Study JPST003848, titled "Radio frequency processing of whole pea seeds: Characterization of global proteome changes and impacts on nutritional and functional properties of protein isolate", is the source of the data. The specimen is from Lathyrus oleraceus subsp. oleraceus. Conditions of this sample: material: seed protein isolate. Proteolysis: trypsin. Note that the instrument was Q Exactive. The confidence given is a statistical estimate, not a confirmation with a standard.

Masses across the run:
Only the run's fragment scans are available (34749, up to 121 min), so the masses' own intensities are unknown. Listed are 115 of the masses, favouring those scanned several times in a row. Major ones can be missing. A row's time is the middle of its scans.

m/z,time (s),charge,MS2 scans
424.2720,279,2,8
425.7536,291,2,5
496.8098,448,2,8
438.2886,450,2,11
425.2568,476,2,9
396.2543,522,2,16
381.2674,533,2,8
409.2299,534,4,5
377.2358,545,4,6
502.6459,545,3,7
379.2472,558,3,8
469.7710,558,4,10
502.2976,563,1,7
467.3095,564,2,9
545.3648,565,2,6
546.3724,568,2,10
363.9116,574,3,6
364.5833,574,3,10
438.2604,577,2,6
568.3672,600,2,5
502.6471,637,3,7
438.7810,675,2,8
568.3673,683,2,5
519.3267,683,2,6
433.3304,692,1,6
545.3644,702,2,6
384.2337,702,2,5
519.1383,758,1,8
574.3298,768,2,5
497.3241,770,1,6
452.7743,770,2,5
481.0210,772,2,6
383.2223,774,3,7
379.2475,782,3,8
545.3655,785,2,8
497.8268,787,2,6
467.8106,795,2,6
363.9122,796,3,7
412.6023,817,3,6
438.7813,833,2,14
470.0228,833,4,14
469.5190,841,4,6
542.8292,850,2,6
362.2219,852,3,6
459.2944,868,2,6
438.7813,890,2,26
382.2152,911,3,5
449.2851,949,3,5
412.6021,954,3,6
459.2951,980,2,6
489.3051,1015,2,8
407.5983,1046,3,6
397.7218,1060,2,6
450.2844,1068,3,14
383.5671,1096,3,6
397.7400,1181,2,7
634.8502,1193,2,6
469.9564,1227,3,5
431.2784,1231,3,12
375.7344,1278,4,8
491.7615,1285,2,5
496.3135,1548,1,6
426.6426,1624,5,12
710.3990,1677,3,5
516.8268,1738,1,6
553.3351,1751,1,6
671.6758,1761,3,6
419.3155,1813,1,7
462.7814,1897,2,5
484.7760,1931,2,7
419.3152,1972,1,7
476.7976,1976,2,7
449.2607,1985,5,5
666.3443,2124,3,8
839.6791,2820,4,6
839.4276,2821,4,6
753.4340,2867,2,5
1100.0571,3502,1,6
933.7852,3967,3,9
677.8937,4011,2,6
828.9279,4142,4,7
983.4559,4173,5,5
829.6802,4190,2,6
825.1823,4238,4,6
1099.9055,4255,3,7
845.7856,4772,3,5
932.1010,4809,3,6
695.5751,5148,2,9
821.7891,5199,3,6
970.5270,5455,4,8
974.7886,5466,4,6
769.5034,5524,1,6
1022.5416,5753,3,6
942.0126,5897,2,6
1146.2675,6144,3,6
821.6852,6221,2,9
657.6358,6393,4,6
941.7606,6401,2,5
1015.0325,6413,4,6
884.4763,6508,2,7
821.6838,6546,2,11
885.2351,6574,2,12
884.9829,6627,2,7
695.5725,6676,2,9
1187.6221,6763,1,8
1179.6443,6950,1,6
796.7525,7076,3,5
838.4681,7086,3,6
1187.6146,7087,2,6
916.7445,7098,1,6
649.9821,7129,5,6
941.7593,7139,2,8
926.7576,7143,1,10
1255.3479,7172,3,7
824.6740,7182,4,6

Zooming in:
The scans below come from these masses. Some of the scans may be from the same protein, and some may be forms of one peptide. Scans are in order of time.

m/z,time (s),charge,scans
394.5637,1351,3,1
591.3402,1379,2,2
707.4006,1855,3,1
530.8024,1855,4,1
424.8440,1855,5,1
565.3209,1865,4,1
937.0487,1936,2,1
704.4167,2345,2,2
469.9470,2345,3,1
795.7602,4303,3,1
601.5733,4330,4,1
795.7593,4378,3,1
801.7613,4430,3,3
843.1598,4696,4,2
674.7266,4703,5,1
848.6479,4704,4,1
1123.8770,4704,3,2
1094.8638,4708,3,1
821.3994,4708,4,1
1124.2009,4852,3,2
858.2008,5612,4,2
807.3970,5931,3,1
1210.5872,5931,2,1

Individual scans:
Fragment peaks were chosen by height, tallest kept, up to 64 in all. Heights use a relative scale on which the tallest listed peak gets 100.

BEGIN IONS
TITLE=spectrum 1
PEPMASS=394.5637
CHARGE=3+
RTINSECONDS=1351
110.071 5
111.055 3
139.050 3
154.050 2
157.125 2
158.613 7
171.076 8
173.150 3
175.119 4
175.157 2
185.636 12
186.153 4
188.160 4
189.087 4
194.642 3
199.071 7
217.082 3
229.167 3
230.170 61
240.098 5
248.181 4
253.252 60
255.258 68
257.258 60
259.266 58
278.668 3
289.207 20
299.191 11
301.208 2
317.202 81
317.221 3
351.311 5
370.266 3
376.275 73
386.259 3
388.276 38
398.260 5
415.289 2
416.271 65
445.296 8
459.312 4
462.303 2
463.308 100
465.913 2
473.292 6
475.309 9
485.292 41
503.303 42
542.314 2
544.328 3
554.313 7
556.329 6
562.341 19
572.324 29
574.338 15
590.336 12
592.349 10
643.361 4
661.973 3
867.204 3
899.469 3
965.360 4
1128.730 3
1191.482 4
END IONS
Top candidate: [TMT6plex]-SVSSESK[TMT6plex], confident
From: Cupin type-1 domain-containing protein (KIW84_056028, A0A9D4X1R0)
Identified fragments:
189.087 internal-SE-CO
199.071 internal-SE-H2O
217.082 internal-SE
230.170 whole tag
289.207 a1+
317.202 b1+
376.275 y1+
388.276 a2+
398.260 b2-H2O+
416.271 b2+
445.296 y2-H2O+
463.308 y2+
475.309 a3+
485.292 b3-H2O+
503.303 b3+
562.341 a4+
572.324 b4-H2O+
574.338 y3-H2O+
590.336 b4+
592.349 y3+

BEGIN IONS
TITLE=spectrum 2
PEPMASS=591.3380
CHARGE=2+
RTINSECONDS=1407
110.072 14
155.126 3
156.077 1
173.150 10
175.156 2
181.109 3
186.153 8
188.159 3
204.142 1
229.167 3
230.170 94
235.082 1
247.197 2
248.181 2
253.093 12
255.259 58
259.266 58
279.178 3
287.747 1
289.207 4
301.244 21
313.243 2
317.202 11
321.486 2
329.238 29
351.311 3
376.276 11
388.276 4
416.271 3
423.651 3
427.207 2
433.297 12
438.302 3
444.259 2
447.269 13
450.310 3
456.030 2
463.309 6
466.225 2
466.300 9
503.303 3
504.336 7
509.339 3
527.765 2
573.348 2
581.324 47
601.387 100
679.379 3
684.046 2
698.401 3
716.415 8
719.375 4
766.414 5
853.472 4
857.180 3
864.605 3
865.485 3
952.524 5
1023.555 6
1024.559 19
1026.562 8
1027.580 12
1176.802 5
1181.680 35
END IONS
Same neutral mass as scan 1, at another charge. Recurring here: scan 1's b1+, b2+, b3+, y1+ and y2+.
Top candidate: [TMT6plex]-SVSSESK[TMT6plex], probable
From: Cupin type-1 domain-containing protein (KIW84_056028, A0A9D4X1R0)
Identified fragments:
230.170 whole tag
289.207 a1+
317.202 b1+
376.276 y1+
388.276 a2+
416.271 b2+
463.309 y2+
503.303 b3+
679.379 y4+
719.375 b5+
766.414 y5+
865.485 y6+
1181.680 p+

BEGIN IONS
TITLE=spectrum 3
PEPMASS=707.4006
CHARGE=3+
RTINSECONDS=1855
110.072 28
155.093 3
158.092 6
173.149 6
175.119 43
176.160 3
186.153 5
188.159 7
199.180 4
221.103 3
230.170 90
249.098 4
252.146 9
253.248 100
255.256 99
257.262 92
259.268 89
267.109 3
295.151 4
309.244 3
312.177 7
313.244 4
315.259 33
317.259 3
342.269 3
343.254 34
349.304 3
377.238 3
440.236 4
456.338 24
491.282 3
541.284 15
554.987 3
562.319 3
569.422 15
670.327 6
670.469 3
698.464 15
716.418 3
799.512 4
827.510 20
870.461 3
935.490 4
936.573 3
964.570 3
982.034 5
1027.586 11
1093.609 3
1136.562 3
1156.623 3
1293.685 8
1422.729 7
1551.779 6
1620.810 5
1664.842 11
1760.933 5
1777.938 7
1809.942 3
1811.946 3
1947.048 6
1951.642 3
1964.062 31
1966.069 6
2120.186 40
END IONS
Top candidate: [TMT6plex]-ILLEEHEK[TMT6plex]ETQHR, confident
From: Cupin type-1 domain-containing protein (KIW84_056028, A0A9D4X1R0)
Identified fragments:
110.072 Imm-H
158.092 y1-NH3+
175.119 y1+
230.170 whole tag
295.151 y2-NH3+
312.177 y2+
315.259 a1+
343.254 b1+
440.236 y3+
456.338 b2+
541.284 y4+
569.422 b3+
670.327 y5+
670.469 a4+
698.464 b4+
716.418 internal-K[TMT6plex]ETQ
799.512 a5+
827.510 b5+
936.573 a6+
964.570 b6+
1027.586 y6+
1093.609 b7+
1156.623 y7+
1293.685 y8+
1422.729 y9+
1551.779 y10+
1664.842 y11+
1777.938 y12+
2120.186 p+

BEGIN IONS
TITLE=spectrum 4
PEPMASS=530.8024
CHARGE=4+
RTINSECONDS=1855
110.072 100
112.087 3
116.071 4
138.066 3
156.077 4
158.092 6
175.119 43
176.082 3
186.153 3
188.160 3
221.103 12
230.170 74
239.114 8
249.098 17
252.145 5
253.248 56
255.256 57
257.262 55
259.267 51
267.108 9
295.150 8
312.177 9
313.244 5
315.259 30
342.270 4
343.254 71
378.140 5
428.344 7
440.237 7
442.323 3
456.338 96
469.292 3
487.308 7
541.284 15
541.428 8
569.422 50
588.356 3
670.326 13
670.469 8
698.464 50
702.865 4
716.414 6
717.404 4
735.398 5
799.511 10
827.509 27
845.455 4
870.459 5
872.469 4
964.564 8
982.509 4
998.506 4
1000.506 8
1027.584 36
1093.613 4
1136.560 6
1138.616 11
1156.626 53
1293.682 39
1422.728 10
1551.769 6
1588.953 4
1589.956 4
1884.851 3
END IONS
Same neutral mass as scan 3, at another charge and at about the same time. The peaks in common include scan 3's y3+, y4+, y5+, y6+, y7+, y8+, y9+ and y10+.
Top candidate: [TMT6plex]-ILLEEHEK[TMT6plex]ETQHR, confident
From: Cupin type-1 domain-containing protein (KIW84_056028, A0A9D4X1R0)
Identified fragments:
110.072 Imm-H
112.087 Imm-R-NH3
158.092 y1-NH3+
175.119 y1+
230.170 whole tag
239.114 internal-EH-CO
249.098 internal-EH-H2O
267.108 internal-EH
295.150 y2-NH3+
312.177 y2+
315.259 a1+
343.254 b1+
428.344 a2+
440.237 y3+
456.338 b2+
487.308 internal-EK[TMT6plex]
541.284 y4+
541.428 a3+
569.422 b3+
588.356 internal-K[TMT6plex]ET
670.326 y5+
670.469 a4+
698.464 b4+
702.865 y9-H2O++
716.414 internal-K[TMT6plex]ETQ
799.511 a5+
827.509 b5+
964.564 b6+
1027.584 y6+
1093.613 b7+
1138.616 y7-H2O+
1156.626 y7+
1293.682 y8+
1422.728 y9+
1551.769 y10+

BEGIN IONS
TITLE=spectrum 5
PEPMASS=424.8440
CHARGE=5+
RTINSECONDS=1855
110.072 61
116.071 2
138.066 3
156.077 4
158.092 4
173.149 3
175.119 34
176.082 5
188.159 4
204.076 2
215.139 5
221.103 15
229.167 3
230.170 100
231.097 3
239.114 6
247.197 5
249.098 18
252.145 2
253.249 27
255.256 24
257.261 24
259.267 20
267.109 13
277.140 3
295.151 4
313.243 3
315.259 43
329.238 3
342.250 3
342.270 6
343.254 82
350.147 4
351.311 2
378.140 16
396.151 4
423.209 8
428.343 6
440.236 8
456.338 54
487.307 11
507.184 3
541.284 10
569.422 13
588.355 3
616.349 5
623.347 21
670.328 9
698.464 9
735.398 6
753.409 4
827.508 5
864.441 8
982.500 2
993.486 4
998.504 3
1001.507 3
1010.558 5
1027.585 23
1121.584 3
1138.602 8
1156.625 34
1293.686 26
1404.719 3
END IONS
Same neutral mass as scan 4, in a different charge state and at about the same time. The peaks in common include scan 4's b5+, y1+, y3+, y4+, y5+, y6+, y7+ and y8+.
Top candidate: [TMT6plex]-ILLEEHEK[TMT6plex]ETQHR, confident
From: Cupin type-1 domain-containing protein (KIW84_056028, A0A9D4X1R0)
Identified fragments:
110.072 Imm-H
158.092 y1-NH3+
175.119 y1+
230.170 whole tag
231.097 internal-ET
239.114 internal-EH-CO
249.098 internal-EH-H2O
267.109 internal-EH
295.151 y2-NH3+
315.259 a1+
343.254 b1+
378.140 internal-EEH-H2O
396.151 internal-EEH
423.209 y3-NH3+
428.343 a2+
440.236 y3+
456.338 b2+
487.307 internal-EK[TMT6plex]
541.284 y4+
569.422 b3+
588.355 internal-K[TMT6plex]ET
616.349 internal-EK[TMT6plex]E
670.328 y5+
698.464 b4+
753.409 internal-EHEK[TMT6plex]
827.508 b5+
1010.558 y6-NH3+
1027.585 y6+
1156.625 y7+
1293.686 y8+
1404.719 y9-H2O+

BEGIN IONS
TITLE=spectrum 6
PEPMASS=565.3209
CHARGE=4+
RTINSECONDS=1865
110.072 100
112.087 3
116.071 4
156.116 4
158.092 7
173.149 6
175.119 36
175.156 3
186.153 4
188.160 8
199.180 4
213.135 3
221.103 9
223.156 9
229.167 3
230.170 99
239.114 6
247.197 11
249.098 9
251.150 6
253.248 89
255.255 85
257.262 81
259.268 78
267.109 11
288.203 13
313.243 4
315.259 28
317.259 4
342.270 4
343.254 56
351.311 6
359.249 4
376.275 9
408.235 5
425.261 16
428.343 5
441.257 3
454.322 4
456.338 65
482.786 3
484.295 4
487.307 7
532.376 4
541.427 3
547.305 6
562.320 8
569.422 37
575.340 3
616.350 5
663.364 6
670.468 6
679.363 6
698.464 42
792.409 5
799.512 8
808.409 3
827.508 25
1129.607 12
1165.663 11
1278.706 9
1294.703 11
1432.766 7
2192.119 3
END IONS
Relative to scan 5, this peptide measures about 138.07 Da heavier. Recurring here: scan 5's b1+, b2+, b3+, b4+, b5+ and y1+. Moved by the same mass: that scan's y5+ to 808.409 (y6+ here), y6+ to 1165.663 (y7+ here), y7+ to 1294.703 (y8+ here).
Top candidate: [TMT6plex]-ILLEEHEK[TMT6plex]ET[Dehydrated]QHRR, likely; or [TMT6plex]-ILLEEHEK[TMT6plex]E[Dehydrated]TQHRR, unlikely
The fragments leave the site open.
From: Cupin type-1 domain-containing protein (KIW84_056028, A0A9D4X1R0)
Identified fragments, taking the likeliest candidate:
110.072 Imm-H
112.087 Imm-R-NH3
158.092 y1-NH3+
175.119 y1+
230.170 whole tag
315.259 a1+
343.254 b1+
428.343 a2+
456.338 b2+
482.786 b6++
484.295 b8+++
541.427 a3+
547.305 b7++
569.422 b3+
616.350 internal-EK[TMT6plex]E
670.468 a4+
698.464 b4+
799.512 a5+
808.409 y6+
827.508 b5+
1165.663 y7+
1294.703 y8+

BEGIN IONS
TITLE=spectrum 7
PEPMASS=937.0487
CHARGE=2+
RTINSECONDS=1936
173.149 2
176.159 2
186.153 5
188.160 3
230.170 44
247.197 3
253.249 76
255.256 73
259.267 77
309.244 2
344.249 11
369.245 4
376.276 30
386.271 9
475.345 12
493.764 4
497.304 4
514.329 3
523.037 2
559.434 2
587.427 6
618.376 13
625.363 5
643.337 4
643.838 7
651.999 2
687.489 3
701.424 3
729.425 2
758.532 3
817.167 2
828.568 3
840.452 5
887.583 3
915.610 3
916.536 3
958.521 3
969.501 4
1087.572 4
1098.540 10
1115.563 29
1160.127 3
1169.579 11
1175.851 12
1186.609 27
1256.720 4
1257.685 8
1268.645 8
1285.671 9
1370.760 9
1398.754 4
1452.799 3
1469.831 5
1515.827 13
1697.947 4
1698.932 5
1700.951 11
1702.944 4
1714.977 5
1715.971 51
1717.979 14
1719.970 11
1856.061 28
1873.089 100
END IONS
Top candidate: [TMT6plex]-RQQSQEEAVIVK[TMT6plex], confident
From: Cupin type-1 domain-containing protein (KIW84_056028, A0A9D4X1R0)
Identified fragments:
230.170 whole tag
376.276 y1+
386.271 b1+
475.345 y2+
493.764 b6++
497.304 b2-NH3+
514.329 b2+
625.363 b3-NH3+
643.337 b9++
687.489 y4+
701.424 a4+
729.425 b4+
758.532 y5+
840.452 b5-NH3+
887.583 y6+
969.501 b6-NH3+
1087.572 a7+
1098.540 b7-NH3+
1115.563 b7+
1169.579 b8-NH3+
1186.609 b8+
1268.645 b9-NH3+
1285.671 b9+
1370.760 a10+
1398.754 b10+
1873.089 p+

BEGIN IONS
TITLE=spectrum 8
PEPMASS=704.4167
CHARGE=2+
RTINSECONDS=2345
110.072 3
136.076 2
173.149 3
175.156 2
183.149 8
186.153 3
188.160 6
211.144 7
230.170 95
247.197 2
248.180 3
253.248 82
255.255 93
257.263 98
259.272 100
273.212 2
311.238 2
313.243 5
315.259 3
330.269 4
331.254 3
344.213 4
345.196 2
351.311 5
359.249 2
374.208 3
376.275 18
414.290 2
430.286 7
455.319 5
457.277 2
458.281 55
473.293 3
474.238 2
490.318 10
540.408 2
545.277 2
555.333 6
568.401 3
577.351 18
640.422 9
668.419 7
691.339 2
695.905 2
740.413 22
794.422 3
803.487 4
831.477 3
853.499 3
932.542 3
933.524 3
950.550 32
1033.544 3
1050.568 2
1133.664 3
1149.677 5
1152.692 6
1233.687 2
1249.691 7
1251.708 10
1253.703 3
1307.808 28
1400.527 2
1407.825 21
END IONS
Top candidate: [TMT6plex]-K[Succinyl]PIYSNK[TMT6plex], probable
From: Cupin type-1 domain-containing protein (KIW84_056028, A0A9D4X1R0)
Identified fragments:
136.076 Imm-Y
230.170 whole tag
359.249 y1-NH3+
374.208 internal-PIY
376.275 y1+
430.286 a1+
458.281 b1+
473.293 y2-NH3+
490.318 y2+
555.333 b2+
577.351 y3+
640.422 a3+
668.419 b3+
695.905 p-NH3++
740.413 y4+
803.487 a4+
831.477 b4+
853.499 y5+
932.542 y6-H2O+
933.524 y6-NH3+
950.550 y6+
1407.825 p+

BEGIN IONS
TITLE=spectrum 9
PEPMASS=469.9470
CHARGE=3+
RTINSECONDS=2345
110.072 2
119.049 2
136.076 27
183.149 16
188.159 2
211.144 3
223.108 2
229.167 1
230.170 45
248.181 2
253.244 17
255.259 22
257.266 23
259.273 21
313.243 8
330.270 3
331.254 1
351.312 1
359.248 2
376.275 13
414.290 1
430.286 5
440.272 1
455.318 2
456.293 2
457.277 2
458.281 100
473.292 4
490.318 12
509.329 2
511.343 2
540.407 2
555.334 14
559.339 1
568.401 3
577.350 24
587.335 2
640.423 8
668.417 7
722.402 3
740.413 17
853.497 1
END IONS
The same neutral mass as scan 8, in a different charge state and at about the same time. Shared peaks include that scan's b1+, b2+, b3+, y1+, y2+, y3+, y4+ and y5+.
Top candidate: [TMT6plex]-K[Succinyl]PIYSNK[TMT6plex], probable
From: Cupin type-1 domain-containing protein (KIW84_056028, A0A9D4X1R0)
Identified fragments:
136.076 Imm-Y
183.149 internal-PI-CO
211.144 internal-PI
230.170 whole tag
359.248 y1-NH3+
376.275 y1+
430.286 a1+
458.281 b1+
473.292 y2-NH3+
490.318 y2+
555.334 b2+
559.339 y3-H2O+
577.350 y3+
640.423 a3+
668.417 b3+
722.402 y4-H2O+
740.413 y4+
853.497 y5+

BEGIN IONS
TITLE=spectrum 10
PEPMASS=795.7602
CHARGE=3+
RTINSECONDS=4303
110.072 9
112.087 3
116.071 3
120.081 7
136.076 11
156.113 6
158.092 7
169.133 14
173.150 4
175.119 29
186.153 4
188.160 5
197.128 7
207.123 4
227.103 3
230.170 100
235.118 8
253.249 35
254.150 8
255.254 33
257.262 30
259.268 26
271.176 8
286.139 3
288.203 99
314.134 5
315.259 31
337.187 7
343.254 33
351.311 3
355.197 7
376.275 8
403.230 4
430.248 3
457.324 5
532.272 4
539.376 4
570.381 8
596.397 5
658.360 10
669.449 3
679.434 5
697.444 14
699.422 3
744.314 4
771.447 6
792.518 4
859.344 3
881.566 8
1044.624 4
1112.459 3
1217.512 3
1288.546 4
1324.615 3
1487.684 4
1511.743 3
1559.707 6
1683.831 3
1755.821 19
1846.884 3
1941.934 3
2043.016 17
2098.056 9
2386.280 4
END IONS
Top candidate: [TMT6plex]-LPVGTIAYLVNRDD[Dehydrated]DEDLR, possible; or [TMT6plex]-LPVGTIAYLVNRDDD[Dehydrated]EDLR, possible; or [TMT6plex]-LPVGTIAYLVNRD[Dehydrated]DDEDLR, unlikely
The fragments leave the site open.
From: Cupin type-1 domain-containing protein (KIW84_056028, A0A9D4X1R0)
Identified fragments, taking the likeliest candidate:
112.087 Imm-R-NH3
136.076 Imm-Y
158.092 y1-NH3+
169.133 internal-PV-CO
175.119 y1+
197.128 internal-PV
230.170 whole tag
254.150 internal-PVG
271.176 y2-NH3+
288.203 y2+
315.259 a1+
343.254 b1+
355.197 internal-PVGT
403.230 y3+
532.272 y4+
539.376 b3+
596.397 b4+
669.449 a5+
679.434 b5-H2O+
697.444 b5+
744.314 y6+
792.518 b6-H2O+
859.344 y7+
881.566 b7+
1044.624 b8+
1112.459 y9-NH3+
1324.615 y11-NH3+
1487.684 y12-NH3+
1846.884 y16+
2043.016 y18+
2098.056 b17+

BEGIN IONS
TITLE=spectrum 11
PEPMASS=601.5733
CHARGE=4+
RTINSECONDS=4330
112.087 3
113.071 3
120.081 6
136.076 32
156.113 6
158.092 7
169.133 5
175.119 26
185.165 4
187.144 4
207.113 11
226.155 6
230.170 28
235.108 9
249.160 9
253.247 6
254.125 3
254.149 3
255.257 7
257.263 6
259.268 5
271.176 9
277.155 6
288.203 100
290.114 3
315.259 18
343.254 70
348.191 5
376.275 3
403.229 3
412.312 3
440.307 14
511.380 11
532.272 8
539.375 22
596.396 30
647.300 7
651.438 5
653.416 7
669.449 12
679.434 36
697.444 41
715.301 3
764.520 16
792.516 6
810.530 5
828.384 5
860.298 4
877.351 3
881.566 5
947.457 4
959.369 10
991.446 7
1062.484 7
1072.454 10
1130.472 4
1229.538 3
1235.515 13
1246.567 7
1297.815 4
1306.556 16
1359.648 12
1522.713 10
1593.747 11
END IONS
Top candidate: [TMT6plex]-LPVGTIAYLVNRDDDEDLR, confident
From: Cupin type-1 domain-containing protein (KIW84_056028, A0A9D4X1R0)
Identified fragments:
112.087 Imm-R-NH3
136.076 Imm-Y
158.092 y1-NH3+
175.119 y1+
207.113 internal-AY-CO
230.170 whole tag
235.108 internal-AY
249.160 internal-YL-CO
254.149 internal-PVG
271.176 y2-NH3+
277.155 internal-YL
288.203 y2+
315.259 a1+
343.254 b1+
348.191 internal-IAY
403.229 y3+
412.312 a2+
440.307 b2+
511.380 a3+
532.272 y4+
539.375 b3+
596.396 b4+
647.300 y5+
669.449 a5+
679.434 b5-H2O+
697.444 b5+
792.516 b6-H2O+
810.530 b6+
877.351 y7+
881.566 b7+
1130.472 y9-NH3+
1229.538 y10-NH3+
1246.567 y10+
1359.648 y11+
1522.713 y12+
1593.747 y13+

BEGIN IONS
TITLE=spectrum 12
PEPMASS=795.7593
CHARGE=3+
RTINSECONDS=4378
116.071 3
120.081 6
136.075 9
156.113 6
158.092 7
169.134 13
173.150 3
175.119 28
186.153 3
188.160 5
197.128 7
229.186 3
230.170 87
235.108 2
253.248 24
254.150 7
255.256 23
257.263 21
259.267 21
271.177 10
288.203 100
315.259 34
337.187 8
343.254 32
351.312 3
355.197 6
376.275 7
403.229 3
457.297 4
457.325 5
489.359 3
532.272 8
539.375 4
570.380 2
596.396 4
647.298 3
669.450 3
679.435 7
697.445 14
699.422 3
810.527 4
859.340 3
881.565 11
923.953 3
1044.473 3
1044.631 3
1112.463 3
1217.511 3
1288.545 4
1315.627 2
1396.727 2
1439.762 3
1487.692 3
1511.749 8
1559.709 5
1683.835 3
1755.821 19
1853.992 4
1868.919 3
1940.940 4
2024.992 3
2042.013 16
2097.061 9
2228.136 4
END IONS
Top candidate: [TMT6plex]-LPVGTIAYLVNRD[Dehydrated]DDEDLR, possible; or [TMT6plex]-LPVGTIAYLVNRDD[Dehydrated]DEDLR, possible
The fragments leave the site open.
From: Cupin type-1 domain-containing protein (KIW84_056028, A0A9D4X1R0)
Identified fragments, taking the likeliest candidate:
136.075 Imm-Y
158.092 y1-NH3+
169.134 internal-PV-CO
175.119 y1+
197.128 internal-PV
230.170 whole tag
235.108 internal-AY
254.150 internal-PVG
271.177 y2-NH3+
288.203 y2+
315.259 a1+
343.254 b1+
355.197 internal-PVGT
403.229 y3+
532.272 y4+
539.375 b3+
596.396 b4+
647.298 y5+
669.450 a5+
679.435 b5-H2O+
697.445 b5+
810.527 b6+
859.340 y7+
881.565 b7+
923.953 y16++
1044.631 b8+
1112.463 y9-NH3+
1853.992 b15+
2024.992 y18-H2O+

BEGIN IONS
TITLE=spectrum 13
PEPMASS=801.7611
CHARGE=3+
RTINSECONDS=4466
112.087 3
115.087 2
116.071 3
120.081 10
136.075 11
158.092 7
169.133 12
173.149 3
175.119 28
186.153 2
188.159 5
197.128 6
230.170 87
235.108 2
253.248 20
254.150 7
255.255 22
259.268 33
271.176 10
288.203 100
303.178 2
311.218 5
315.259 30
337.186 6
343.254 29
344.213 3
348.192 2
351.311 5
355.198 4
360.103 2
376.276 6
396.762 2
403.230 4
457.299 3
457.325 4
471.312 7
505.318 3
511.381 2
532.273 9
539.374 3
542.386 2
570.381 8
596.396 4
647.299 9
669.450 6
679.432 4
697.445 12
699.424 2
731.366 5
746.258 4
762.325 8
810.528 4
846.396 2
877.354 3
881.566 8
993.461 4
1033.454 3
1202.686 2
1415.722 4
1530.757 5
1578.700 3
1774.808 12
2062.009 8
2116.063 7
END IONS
The same neutral mass as scan 11, in a different charge state, but 2 min later. The peaks in common include that scan's b6+, b7+, y1+, y2+, y3+, y4+, y5+ and y7+.
Top candidate: [TMT6plex]-LPVGTIAYLVNRDDDEDLR, confident
From: Cupin type-1 domain-containing protein (KIW84_056028, A0A9D4X1R0)
Identified fragments:
112.087 Imm-R-NH3
136.075 Imm-Y
158.092 y1-NH3+
169.133 internal-PV-CO
175.119 y1+
197.128 internal-PV
230.170 whole tag
235.108 internal-AY
254.150 internal-PVG
271.176 y2-NH3+
288.203 y2+
315.259 a1+
343.254 b1+
348.192 internal-IAY
355.198 internal-PVGT
360.103 internal-DDE
403.230 y3+
511.381 a3+
532.273 y4+
539.374 b3+
596.396 b4+
647.299 y5+
669.450 a5+
679.432 b5-H2O+
697.445 b5+
762.325 y6+
810.528 b6+
877.354 y7+
881.566 b7+
1033.454 y8+
2116.063 b17+

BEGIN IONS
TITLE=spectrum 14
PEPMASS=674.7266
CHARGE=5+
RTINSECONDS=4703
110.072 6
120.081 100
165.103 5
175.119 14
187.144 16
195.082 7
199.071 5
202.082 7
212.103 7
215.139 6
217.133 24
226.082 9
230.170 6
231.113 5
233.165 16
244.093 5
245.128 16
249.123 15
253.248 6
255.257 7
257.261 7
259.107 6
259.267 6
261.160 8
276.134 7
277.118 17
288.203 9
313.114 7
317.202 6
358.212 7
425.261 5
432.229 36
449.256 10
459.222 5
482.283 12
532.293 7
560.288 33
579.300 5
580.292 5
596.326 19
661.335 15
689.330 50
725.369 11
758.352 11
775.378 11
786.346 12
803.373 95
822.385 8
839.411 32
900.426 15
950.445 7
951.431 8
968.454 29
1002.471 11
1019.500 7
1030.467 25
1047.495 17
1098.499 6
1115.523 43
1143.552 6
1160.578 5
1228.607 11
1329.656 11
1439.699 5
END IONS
Top candidate: [TMT6plex]-SDQENPFIFESNQFQTLFENENGHIR, confident
From: Cupin type-1 domain-containing protein (KIW84_056028, A0A9D4X1R0)
Identified fragments:
110.072 Imm-H
120.081 Imm-F
175.119 y1+
187.144 internal-TL-CO
202.082 internal-SN
212.103 internal-NP
215.139 internal-TL
217.133 internal-PF-CO
230.170 whole tag
233.165 internal-FI-CO
244.093 internal-DQ
245.128 internal-PF
249.123 internal-FE-CO
259.107 internal-FE-H2O
261.160 internal-FI
276.134 internal-QF
277.118 internal-FE
288.203 y2+
317.202 b1+
358.212 internal-PFI
425.261 y3+
432.229 b2+
482.283 y4+
532.293 a3+
560.288 b3+
579.300 y5-NH3+
596.326 y5+
661.335 a4+
689.330 b4+
725.369 y6+
775.378 a5+
786.346 b5-NH3+
803.373 b5+
822.385 y7-NH3+
839.411 y7+
900.426 b6+
950.445 y8-H2O+
951.431 y8-NH3+
968.454 y8+
1019.500 a7+
1030.467 b7-NH3+
1047.495 b7+
1098.499 y9-NH3+
1115.523 y9+
1143.552 b8-NH3+
1160.578 b8+
1228.607 y10+
1329.656 y11+
1439.699 y12-H2O+

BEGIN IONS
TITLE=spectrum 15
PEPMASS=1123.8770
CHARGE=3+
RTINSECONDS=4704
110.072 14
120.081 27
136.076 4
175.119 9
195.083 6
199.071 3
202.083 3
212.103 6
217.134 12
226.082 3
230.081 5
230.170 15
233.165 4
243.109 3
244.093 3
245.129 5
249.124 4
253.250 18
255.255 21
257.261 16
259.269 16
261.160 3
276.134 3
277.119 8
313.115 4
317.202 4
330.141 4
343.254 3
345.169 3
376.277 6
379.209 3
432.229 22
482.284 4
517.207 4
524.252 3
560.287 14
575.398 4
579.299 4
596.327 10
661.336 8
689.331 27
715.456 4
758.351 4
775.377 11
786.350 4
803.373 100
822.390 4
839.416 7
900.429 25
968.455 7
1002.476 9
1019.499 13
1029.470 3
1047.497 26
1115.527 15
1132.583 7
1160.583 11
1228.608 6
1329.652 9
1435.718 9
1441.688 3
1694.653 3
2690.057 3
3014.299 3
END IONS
The same neutral mass as scan 14, in a different charge state and at about the same time. Shared peaks include scan 14's y1+, y4+, y5+, y7+, y8+, y9+, y10+ and y11+.
Top candidate: [TMT6plex]-SDQENPFIFESNQFQTLFENENGHIR, confident
From: Cupin type-1 domain-containing protein (KIW84_056028, A0A9D4X1R0)
Identified fragments:
110.072 Imm-H
120.081 Imm-F
175.119 y1+
202.083 internal-SN
212.103 internal-NP
217.134 internal-PF-CO
230.170 whole tag
233.165 internal-FI-CO
243.109 internal-NQ
244.093 internal-DQ
245.129 internal-PF
249.124 internal-FE-CO
261.160 internal-FI
276.134 internal-QF
277.119 internal-FE
317.202 b1+
330.141 internal-SNQ
432.229 b2+
482.284 y4+
560.287 b3+
579.299 y5-NH3+
596.327 y5+
661.336 a4+
689.331 b4+
775.377 a5+
786.350 b5-NH3+
803.373 b5+
822.390 y7-NH3+
839.416 y7+
900.429 b6+
968.455 y8+
1019.499 a7+
1047.497 b7+
1115.527 y9+
1132.583 a8+
1160.583 b8+
1228.608 y10+
1329.652 y11+

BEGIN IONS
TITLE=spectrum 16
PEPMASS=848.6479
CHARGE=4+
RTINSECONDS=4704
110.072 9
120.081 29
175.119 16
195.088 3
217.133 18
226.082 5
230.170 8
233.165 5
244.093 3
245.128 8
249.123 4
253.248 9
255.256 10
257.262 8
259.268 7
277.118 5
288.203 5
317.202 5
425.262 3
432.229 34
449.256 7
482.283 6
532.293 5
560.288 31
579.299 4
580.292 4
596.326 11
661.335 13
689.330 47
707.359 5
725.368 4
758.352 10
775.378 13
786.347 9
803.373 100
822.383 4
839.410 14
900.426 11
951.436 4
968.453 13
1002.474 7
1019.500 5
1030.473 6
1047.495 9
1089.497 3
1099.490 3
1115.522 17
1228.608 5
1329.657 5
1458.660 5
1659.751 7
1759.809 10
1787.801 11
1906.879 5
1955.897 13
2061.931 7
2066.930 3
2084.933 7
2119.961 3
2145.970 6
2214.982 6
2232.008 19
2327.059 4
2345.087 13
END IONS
Compared with scan 15, this peptide measures about 21.95 Da heavier. Recurring here: scan 15's y1+, y4+, y5+, y7+, y8+, y9+, y10+ and y11+.
Top candidate: [TMT6plex]-SDQENPFIFESNQFQTLFENENGHIR and a sodium ion in place of a proton (+21.982 Da), position not fixed by the fragments, probable
From: Cupin type-1 domain-containing protein (KIW84_056028, A0A9D4X1R0)
Identified fragments:
110.072 Imm-H
120.081 Imm-F
175.119 y1+
195.088 internal-GH
217.133 internal-PF-CO
230.170 whole tag
244.093 internal-DQ
245.128 internal-PF
249.123 internal-FE-CO
277.118 internal-FE
288.203 y2+
317.202 b1+
425.262 y3+
432.229 b2+
482.283 y4+
532.293 a3+
560.288 b3+
579.299 y5-NH3+
596.326 y5+
661.335 a4+
689.330 b4+
707.359 y6-H2O+
725.368 y6+
775.378 a5+
786.347 b5-NH3+
803.373 b5+
822.383 y7-NH3+
839.410 y7+
900.426 b6+
951.436 y8-NH3+
968.453 y8+
1019.500 a7+
1030.473 b7-NH3+
1047.495 b7+
1115.522 y9+
1228.608 y10+
1329.657 y11+
1458.660 b10+
1659.751 b12+
1759.809 a13+
1787.801 b13+
2066.930 y17-H2O+
2084.933 y17+
2145.970 b16-H2O+
2214.982 y18-NH3+
2232.008 y18+
2345.087 y19+

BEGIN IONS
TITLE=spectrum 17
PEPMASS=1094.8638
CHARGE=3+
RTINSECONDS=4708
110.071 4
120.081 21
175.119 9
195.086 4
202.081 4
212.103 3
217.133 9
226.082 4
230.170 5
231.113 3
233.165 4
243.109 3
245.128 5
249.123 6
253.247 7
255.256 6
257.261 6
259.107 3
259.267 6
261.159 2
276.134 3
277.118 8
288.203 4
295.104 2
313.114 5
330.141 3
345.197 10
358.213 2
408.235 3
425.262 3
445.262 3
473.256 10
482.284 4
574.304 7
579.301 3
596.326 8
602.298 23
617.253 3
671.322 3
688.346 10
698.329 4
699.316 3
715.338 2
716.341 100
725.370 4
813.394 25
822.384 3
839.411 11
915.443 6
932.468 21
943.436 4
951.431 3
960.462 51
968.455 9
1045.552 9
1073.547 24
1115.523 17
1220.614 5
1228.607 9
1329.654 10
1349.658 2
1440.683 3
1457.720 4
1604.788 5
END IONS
Relative to scan 14, the neutral mass is about 87.03 Da lighter. Shared peaks include scan 14's y4+, y5+, y6+, y7+, y8+, y9+, y10+ and y11+. Shifted by that mass: that scan's b2+ to 345.197 (b1+ here), b3+ to 473.256 (b2+ here), b4+ to 602.298 (b3+ here), b5+ to 716.341 (b4+ here), b6+ to 813.394 (b5+ here).
Top candidate: [TMT6plex]-DQENPFIFESNQFQTLFENENGHIR, confident
From: Cupin type-1 domain-containing protein (KIW84_056028, A0A9D4X1R0)
Identified fragments:
110.071 Imm-H
120.081 Imm-F
175.119 y1+
195.086 internal-GH
202.081 internal-SN
212.103 internal-NP
217.133 internal-PF-CO
230.170 whole tag
233.165 internal-FI-CO
243.109 internal-NQ
245.128 internal-PF
249.123 internal-FE-CO
259.107 internal-FE-H2O
261.159 internal-FI
276.134 internal-QF
277.118 internal-FE
288.203 y2+
330.141 internal-SNQ
345.197 b1+
358.213 internal-PFI
408.235 y3-NH3+
425.262 y3+
445.262 a2+
473.256 b2+
482.284 y4+
574.304 a3+
579.301 y5-NH3+
596.326 y5+
602.298 b3+
688.346 a4+
698.329 b4-H2O+
699.316 b4-NH3+
716.341 b4+
725.370 y6+
813.394 b5+
822.384 y7-NH3+
839.411 y7+
932.468 a6+
943.436 b6-NH3+
951.431 y8-NH3+
960.462 b6+
968.455 y8+
1045.552 a7+
1073.547 b7+
1115.523 y9+
1220.614 b8+
1228.607 y10+
1329.654 y11+
1349.658 b9+
1440.683 y12-NH3+
1457.720 y12+
1604.788 y13+

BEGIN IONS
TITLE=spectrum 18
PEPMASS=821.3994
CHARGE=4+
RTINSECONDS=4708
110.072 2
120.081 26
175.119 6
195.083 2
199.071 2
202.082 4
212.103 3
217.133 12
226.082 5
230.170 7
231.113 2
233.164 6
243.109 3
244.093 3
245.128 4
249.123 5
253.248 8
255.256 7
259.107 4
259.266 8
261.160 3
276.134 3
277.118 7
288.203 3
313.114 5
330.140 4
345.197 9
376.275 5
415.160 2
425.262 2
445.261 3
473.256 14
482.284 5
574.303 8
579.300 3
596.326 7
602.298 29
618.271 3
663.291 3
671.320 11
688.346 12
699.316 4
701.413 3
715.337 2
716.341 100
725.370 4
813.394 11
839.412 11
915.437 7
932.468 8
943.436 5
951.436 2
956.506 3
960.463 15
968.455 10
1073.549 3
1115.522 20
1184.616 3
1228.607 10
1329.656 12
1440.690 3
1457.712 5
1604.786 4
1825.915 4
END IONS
Same neutral mass as scan 17, in a different charge state and at about the same time. Recurring here: scan 17's y6+, y7+, y8+, y9+, y10+, y11+, y12+ and y13+.
Top candidate: [TMT6plex]-DQENPFIFESNQFQTLFENENGHIR, confident
From: Cupin type-1 domain-containing protein (KIW84_056028, A0A9D4X1R0)
Identified fragments:
110.072 Imm-H
120.081 Imm-F
175.119 y1+
202.082 internal-SN
212.103 internal-NP
217.133 internal-PF-CO
226.082 internal-EN-H2O
230.170 whole tag
233.164 internal-FI-CO
243.109 internal-NQ
244.093 internal-EN
245.128 internal-PF
249.123 internal-FE-CO
259.107 internal-FE-H2O
261.160 internal-FI
276.134 internal-QF
277.118 internal-FE
288.203 y2+
330.140 internal-SNQ
345.197 b1+
415.160 internal-NENG
425.262 y3+
445.261 a2+
473.256 b2+
482.284 y4+
574.303 a3+
579.300 y5-NH3+
596.326 y5+
602.298 b3+
688.346 a4+
699.316 b4-NH3+
716.341 b4+
725.370 y6+
813.394 b5+
839.412 y7+
915.437 y15-NH3++
932.468 a6+
943.436 b6-NH3+
951.436 y8-NH3+
960.463 b6+
968.455 y8+
1073.549 b7+
1115.522 y9+
1228.607 y10+
1329.656 y11+
1440.690 y12-NH3+
1457.712 y12+
1604.786 y13+

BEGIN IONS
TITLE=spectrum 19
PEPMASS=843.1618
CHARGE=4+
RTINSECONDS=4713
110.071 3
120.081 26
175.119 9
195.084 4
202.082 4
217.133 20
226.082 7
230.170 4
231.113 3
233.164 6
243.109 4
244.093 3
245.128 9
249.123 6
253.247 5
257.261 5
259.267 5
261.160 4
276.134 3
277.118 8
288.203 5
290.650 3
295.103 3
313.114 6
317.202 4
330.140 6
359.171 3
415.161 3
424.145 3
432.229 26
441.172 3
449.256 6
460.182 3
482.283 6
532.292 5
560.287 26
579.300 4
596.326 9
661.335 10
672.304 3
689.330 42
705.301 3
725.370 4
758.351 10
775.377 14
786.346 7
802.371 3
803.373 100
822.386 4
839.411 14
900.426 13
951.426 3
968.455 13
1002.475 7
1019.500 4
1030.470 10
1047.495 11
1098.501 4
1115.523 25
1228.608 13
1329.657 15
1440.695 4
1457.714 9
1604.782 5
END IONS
Same neutral mass as scan 15, at another charge and at about the same time. Recurring here: scan 15's y1+, y4+, y5+, y7+, y8+, y9+, y10+ and y11+.
Top candidate: [TMT6plex]-SDQENPFIFESNQFQTLFENENGHIR, probable
From: Cupin type-1 domain-containing protein (KIW84_056028, A0A9D4X1R0)
Identified fragments:
110.071 Imm-H
120.081 Imm-F
175.119 y1+
202.082 internal-SN
217.133 internal-PF-CO
230.170 whole tag
233.164 internal-FI-CO
243.109 internal-NQ
244.093 internal-DQ
245.128 internal-PF
249.123 internal-FE-CO
261.160 internal-FI
276.134 internal-QF
277.118 internal-FE
288.203 y2+
317.202 b1+
330.140 internal-SNQ
359.171 internal-NPF
432.229 b2+
482.283 y4+
532.292 a3+
560.287 b3+
579.300 y5-NH3+
596.326 y5+
661.335 a4+
672.304 b4-NH3+
689.330 b4+
725.370 y6+
775.377 a5+
786.346 b5-NH3+
803.373 b5+
822.386 y7-NH3+
839.411 y7+
900.426 b6+
951.426 y8-NH3+
968.455 y8+
1019.500 a7+
1030.470 b7-NH3+
1047.495 b7+
1098.501 y9-NH3+
1115.523 y9+
1228.608 y10+
1329.657 y11+
1440.695 y12-NH3+
1457.714 y12+
1604.782 y13+

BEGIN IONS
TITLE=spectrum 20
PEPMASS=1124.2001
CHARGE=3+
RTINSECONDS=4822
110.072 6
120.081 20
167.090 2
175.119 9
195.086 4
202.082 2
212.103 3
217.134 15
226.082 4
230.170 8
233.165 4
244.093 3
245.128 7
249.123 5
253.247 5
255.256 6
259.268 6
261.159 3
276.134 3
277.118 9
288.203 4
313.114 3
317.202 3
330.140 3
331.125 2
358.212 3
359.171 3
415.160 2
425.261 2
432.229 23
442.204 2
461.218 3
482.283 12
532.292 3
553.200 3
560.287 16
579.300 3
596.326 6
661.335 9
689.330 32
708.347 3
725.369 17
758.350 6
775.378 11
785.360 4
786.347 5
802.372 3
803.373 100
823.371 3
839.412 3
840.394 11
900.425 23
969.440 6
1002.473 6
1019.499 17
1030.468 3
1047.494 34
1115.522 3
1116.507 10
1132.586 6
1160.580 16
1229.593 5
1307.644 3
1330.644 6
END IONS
Compared with scan 19, this peptide measures about 0.96 Da heavier. Shared peaks include scan 19's b5+, b6+, b7+, y1+, y2+, y4+, y5+ and y6+. Moved by the same mass: that scan's y9+ to 1116.507, y10+ to 1229.593, y11+ to 1330.644.
Top candidate: [TMT6plex]-SDQENPFIFESNQFQTLFEN[Deamidated]ENGHIR, confident
From: Cupin type-1 domain-containing protein (KIW84_056028, A0A9D4X1R0)
Identified fragments:
110.072 Imm-H
120.081 Imm-F
175.119 y1+
195.086 internal-GH
202.082 internal-SN
212.103 internal-NP
217.134 internal-PF-CO
230.170 whole tag
233.165 internal-FI-CO
244.093 internal-DQ
245.128 internal-PF
249.123 internal-FE-CO
261.159 internal-FI
276.134 internal-QF
277.118 internal-FE
288.203 y2+
313.114 internal-ESN-H2O
317.202 b1+
330.140 internal-SNQ
331.125 internal-ESN
358.212 internal-PFI
359.171 internal-NPF
425.261 y3+
432.229 b2+
482.283 y4+
532.292 a3+
560.287 b3+
579.300 y5-NH3+
596.326 y5+
661.335 a4+
689.330 b4+
708.347 y6-NH3+
725.369 y6+
775.378 a5+
785.360 b5-H2O+
786.347 b5-NH3+
803.373 b5+
823.371 y7-NH3+
840.394 y7+
900.425 b6+
969.440 y8+
1019.499 a7+
1030.468 b7-NH3+
1047.494 b7+
1116.507 y9+
1132.586 a8+
1160.580 b8+
1229.593 y10+
1307.644 b9+
1330.644 y11+

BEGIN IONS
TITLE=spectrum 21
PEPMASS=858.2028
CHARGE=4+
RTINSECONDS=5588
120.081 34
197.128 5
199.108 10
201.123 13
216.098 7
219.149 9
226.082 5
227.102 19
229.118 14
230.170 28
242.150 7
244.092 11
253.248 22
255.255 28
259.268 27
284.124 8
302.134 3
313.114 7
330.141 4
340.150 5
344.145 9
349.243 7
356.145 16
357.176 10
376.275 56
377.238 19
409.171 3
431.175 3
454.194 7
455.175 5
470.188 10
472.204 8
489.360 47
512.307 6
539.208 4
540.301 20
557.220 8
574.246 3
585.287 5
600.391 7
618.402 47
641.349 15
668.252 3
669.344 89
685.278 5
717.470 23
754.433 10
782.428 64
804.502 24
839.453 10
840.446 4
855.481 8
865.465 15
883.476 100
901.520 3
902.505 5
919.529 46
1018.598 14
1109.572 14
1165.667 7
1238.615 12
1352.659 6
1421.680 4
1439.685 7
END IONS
Top candidate: [TMT6plex]-FYEITPEENSQLQDLDIFVN[Deamidated]SVEIK[TMT6plex], confident
From: Cupin type-1 domain-containing protein (KIW84_056028, A0A9D4X1R0)
Identified fragments:
120.081 Imm-F
199.108 internal-TP
201.123 internal-DL-CO
216.098 internal-SQ
226.082 internal-EN-H2O
227.102 internal-PE
229.118 internal-DL
230.170 whole tag
242.150 internal-QL
244.092 internal-EN
284.124 internal-VN[Deamidated]S-H2O
302.134 internal-VN[Deamidated]S
330.141 internal-NSQ
344.145 internal-DLD
349.243 a1+
356.145 internal-PEE
357.176 internal-LQD
376.275 y1+
377.238 b1+
431.175 internal-N[Deamidated]SVE
470.188 internal-PEEN
472.204 internal-QDLD
489.360 y2+
512.307 a2+
540.301 b2+
557.220 internal-PEENS
600.391 y3-H2O+
618.402 y3+
641.349 a3+
669.344 b3+
685.278 internal-PEENSQ
717.470 y4+
754.433 a4+
782.428 b4+
804.502 y5+
855.481 a5+
865.465 b5-H2O+
883.476 b5+
901.520 y6-H2O+
902.505 y6-NH3+
919.529 y6+
1018.598 y7+
1109.572 b7+
1165.667 y8+
1238.615 b8+
1352.659 b9+
1421.680 b10-H2O+
1439.685 b10+

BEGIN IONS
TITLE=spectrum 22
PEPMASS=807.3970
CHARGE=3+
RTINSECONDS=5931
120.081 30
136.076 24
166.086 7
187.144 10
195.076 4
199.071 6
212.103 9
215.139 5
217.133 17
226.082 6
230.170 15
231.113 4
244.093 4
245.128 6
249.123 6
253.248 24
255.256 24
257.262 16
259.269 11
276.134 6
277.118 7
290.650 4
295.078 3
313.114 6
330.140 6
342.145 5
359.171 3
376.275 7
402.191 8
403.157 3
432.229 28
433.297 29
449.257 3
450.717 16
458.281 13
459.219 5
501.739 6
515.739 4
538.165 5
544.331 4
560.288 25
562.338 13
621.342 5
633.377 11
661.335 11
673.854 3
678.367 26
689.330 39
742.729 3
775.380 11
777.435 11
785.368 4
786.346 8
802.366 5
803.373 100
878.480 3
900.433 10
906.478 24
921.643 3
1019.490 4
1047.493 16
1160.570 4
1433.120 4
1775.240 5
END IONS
Against scan 14, the neutral mass is about 949.43 Da lighter. Shared peaks include that scan's b2+, b3+, b4+, b5+, b6+, b7+ and b8+.
Top candidate: [TMT6plex]-SDQENPFIFESNQFQTLF, probable
From: Cupin type-1 domain-containing protein (KIW84_056028, A0A9D4X1R0)
Identified fragments:
120.081 Imm-F
166.086 y1+
230.170 whole tag
330.140 internal-SNQ
359.171 internal-NPF
432.229 b2+
560.288 b3+
661.335 a4+
689.330 b4+
775.380 a5+
785.368 b5-H2O+
786.346 b5-NH3+
803.373 b5+
900.433 b6+
1047.493 b7+
1160.570 b8+

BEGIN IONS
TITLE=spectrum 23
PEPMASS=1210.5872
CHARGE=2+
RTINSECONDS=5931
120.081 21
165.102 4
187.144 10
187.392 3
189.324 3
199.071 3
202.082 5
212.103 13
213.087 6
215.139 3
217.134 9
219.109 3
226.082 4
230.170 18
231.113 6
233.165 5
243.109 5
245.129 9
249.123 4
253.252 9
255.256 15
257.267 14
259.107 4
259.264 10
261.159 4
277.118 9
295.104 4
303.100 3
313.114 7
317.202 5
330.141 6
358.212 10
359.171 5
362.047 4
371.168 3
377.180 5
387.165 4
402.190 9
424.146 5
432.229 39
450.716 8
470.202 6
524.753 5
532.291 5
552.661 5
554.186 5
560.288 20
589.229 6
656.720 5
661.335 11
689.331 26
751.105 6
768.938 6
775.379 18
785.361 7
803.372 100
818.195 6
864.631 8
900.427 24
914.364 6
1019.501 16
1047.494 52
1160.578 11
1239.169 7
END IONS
Same neutral mass as scan 22, at another charge and at about the same time. Shared peaks include that scan's b2+, b3+, b4+, b5+, b6+, b7+ and b8+.
Top candidate: [TMT6plex]-SDQENPFIFESNQFQTLF, probable
From: Cupin type-1 domain-containing protein (KIW84_056028, A0A9D4X1R0)
Identified fragments:
120.081 Imm-F
187.144 internal-TL-CO
202.082 internal-SN
212.103 internal-NP
215.139 internal-TL
217.134 internal-PF-CO
230.170 whole tag
243.109 internal-NQ
245.129 internal-PF
249.123 internal-FE-CO
259.107 internal-FE-H2O
261.159 y2-H2O+
277.118 internal-FE
317.202 b1+
330.141 internal-SNQ
358.212 internal-PFI
359.171 internal-NPF
377.180 internal-FQT
432.229 b2+
532.291 a3+
560.288 b3+
661.335 a4+
689.331 b4+
775.379 a5+
785.361 b5-H2O+
803.372 b5+
900.427 b6+
1019.501 a7+
1047.494 b7+
1160.578 b8+

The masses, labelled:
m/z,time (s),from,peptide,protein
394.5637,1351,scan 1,[TMT6plex]-SVSSESK[TMT6plex],Cupin type-1 domain-containing protein (A0A9D4X1R0)
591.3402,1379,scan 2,[TMT6plex]-SVSSESK[TMT6plex],Cupin type-1 domain-containing protein (A0A9D4X1R0)
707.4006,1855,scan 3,[TMT6plex]-ILLEEHEK[TMT6plex]ETQHR,Cupin type-1 domain-containing protein (A0A9D4X1R0)
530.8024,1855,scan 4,[TMT6plex]-ILLEEHEK[TMT6plex]ETQHR,Cupin type-1 domain-containing protein (A0A9D4X1R0)
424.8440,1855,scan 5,[TMT6plex]-ILLEEHEK[TMT6plex]ETQHR,Cupin type-1 domain-containing protein (A0A9D4X1R0)
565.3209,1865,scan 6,[TMT6plex]-ILLEEHEK[TMT6plex]ET[Dehydrated]QHRR (site uncertain),Cupin type-1 domain-containing protein (A0A9D4X1R0)
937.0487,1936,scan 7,[TMT6plex]-RQQSQEEAVIVK[TMT6plex],Cupin type-1 domain-containing protein (A0A9D4X1R0)
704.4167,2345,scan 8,[TMT6plex]-K[Succinyl]PIYSNK[TMT6plex],Cupin type-1 domain-containing protein (A0A9D4X1R0)
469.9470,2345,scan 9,[TMT6plex]-K[Succinyl]PIYSNK[TMT6plex],Cupin type-1 domain-containing protein (A0A9D4X1R0)
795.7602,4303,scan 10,[TMT6plex]-LPVGTIAYLVNRDD[Dehydrated]DEDLR (site uncertain),Cupin type-1 domain-containing protein (A0A9D4X1R0)
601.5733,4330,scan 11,[TMT6plex]-LPVGTIAYLVNRDDDEDLR,Cupin type-1 domain-containing protein (A0A9D4X1R0)
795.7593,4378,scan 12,[TMT6plex]-LPVGTIAYLVNRD[Dehydrated]DDEDLR (site uncertain),Cupin type-1 domain-containing protein (A0A9D4X1R0)
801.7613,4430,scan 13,[TMT6plex]-LPVGTIAYLVNRDDDEDLR,Cupin type-1 domain-containing protein (A0A9D4X1R0)
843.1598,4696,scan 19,[TMT6plex]-SDQENPFIFESNQFQTLFENENGHIR,Cupin type-1 domain-containing protein (A0A9D4X1R0)
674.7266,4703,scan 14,[TMT6plex]-SDQENPFIFESNQFQTLFENENGHIR,Cupin type-1 domain-containing protein (A0A9D4X1R0)
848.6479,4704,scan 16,[TMT6plex]-SDQENPFIFESNQFQTLFENENGHIR + a sodium ion in place of a proton (+21.982 Da) (site open),Cupin type-1 domain-containing protein (A0A9D4X1R0)
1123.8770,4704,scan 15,[TMT6plex]-SDQENPFIFESNQFQTLFENENGHIR,Cupin type-1 domain-containing protein (A0A9D4X1R0)
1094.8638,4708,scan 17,[TMT6plex]-DQENPFIFESNQFQTLFENENGHIR,Cupin type-1 domain-containing protein (A0A9D4X1R0)
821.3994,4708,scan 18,[TMT6plex]-DQENPFIFESNQFQTLFENENGHIR,Cupin type-1 domain-containing protein (A0A9D4X1R0)
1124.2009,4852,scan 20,[TMT6plex]-SDQENPFIFESNQFQTLFEN[Deamidated]ENGHIR,Cupin type-1 domain-containing protein (A0A9D4X1R0)
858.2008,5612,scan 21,[TMT6plex]-FYEITPEENSQLQDLDIFVN[Deamidated]SVEIK[TMT6plex],Cupin type-1 domain-containing protein (A0A9D4X1R0)
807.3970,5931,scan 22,[TMT6plex]-SDQENPFIFESNQFQTLF,Cupin type-1 domain-containing protein (A0A9D4X1R0)
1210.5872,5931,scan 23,[TMT6plex]-SDQENPFIFESNQFQTLF,Cupin type-1 domain-containing protein (A0A9D4X1R0)

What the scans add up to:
- Scans 1, 2, 3, 4, 5, 6, 7, 8, 9, 10, 11, 12, 13, 14, 15, 16, 17, 18, 19, 20, 21, 22 and 23: 10 peptides of Cupin type-1 domain-containing protein (KIW84_056028, A0A9D4X1R0). These scans cover residues 30-55, 127-145, 196-209, 215-226, 246-252, 260-266 and 270-294 of its 463 residues.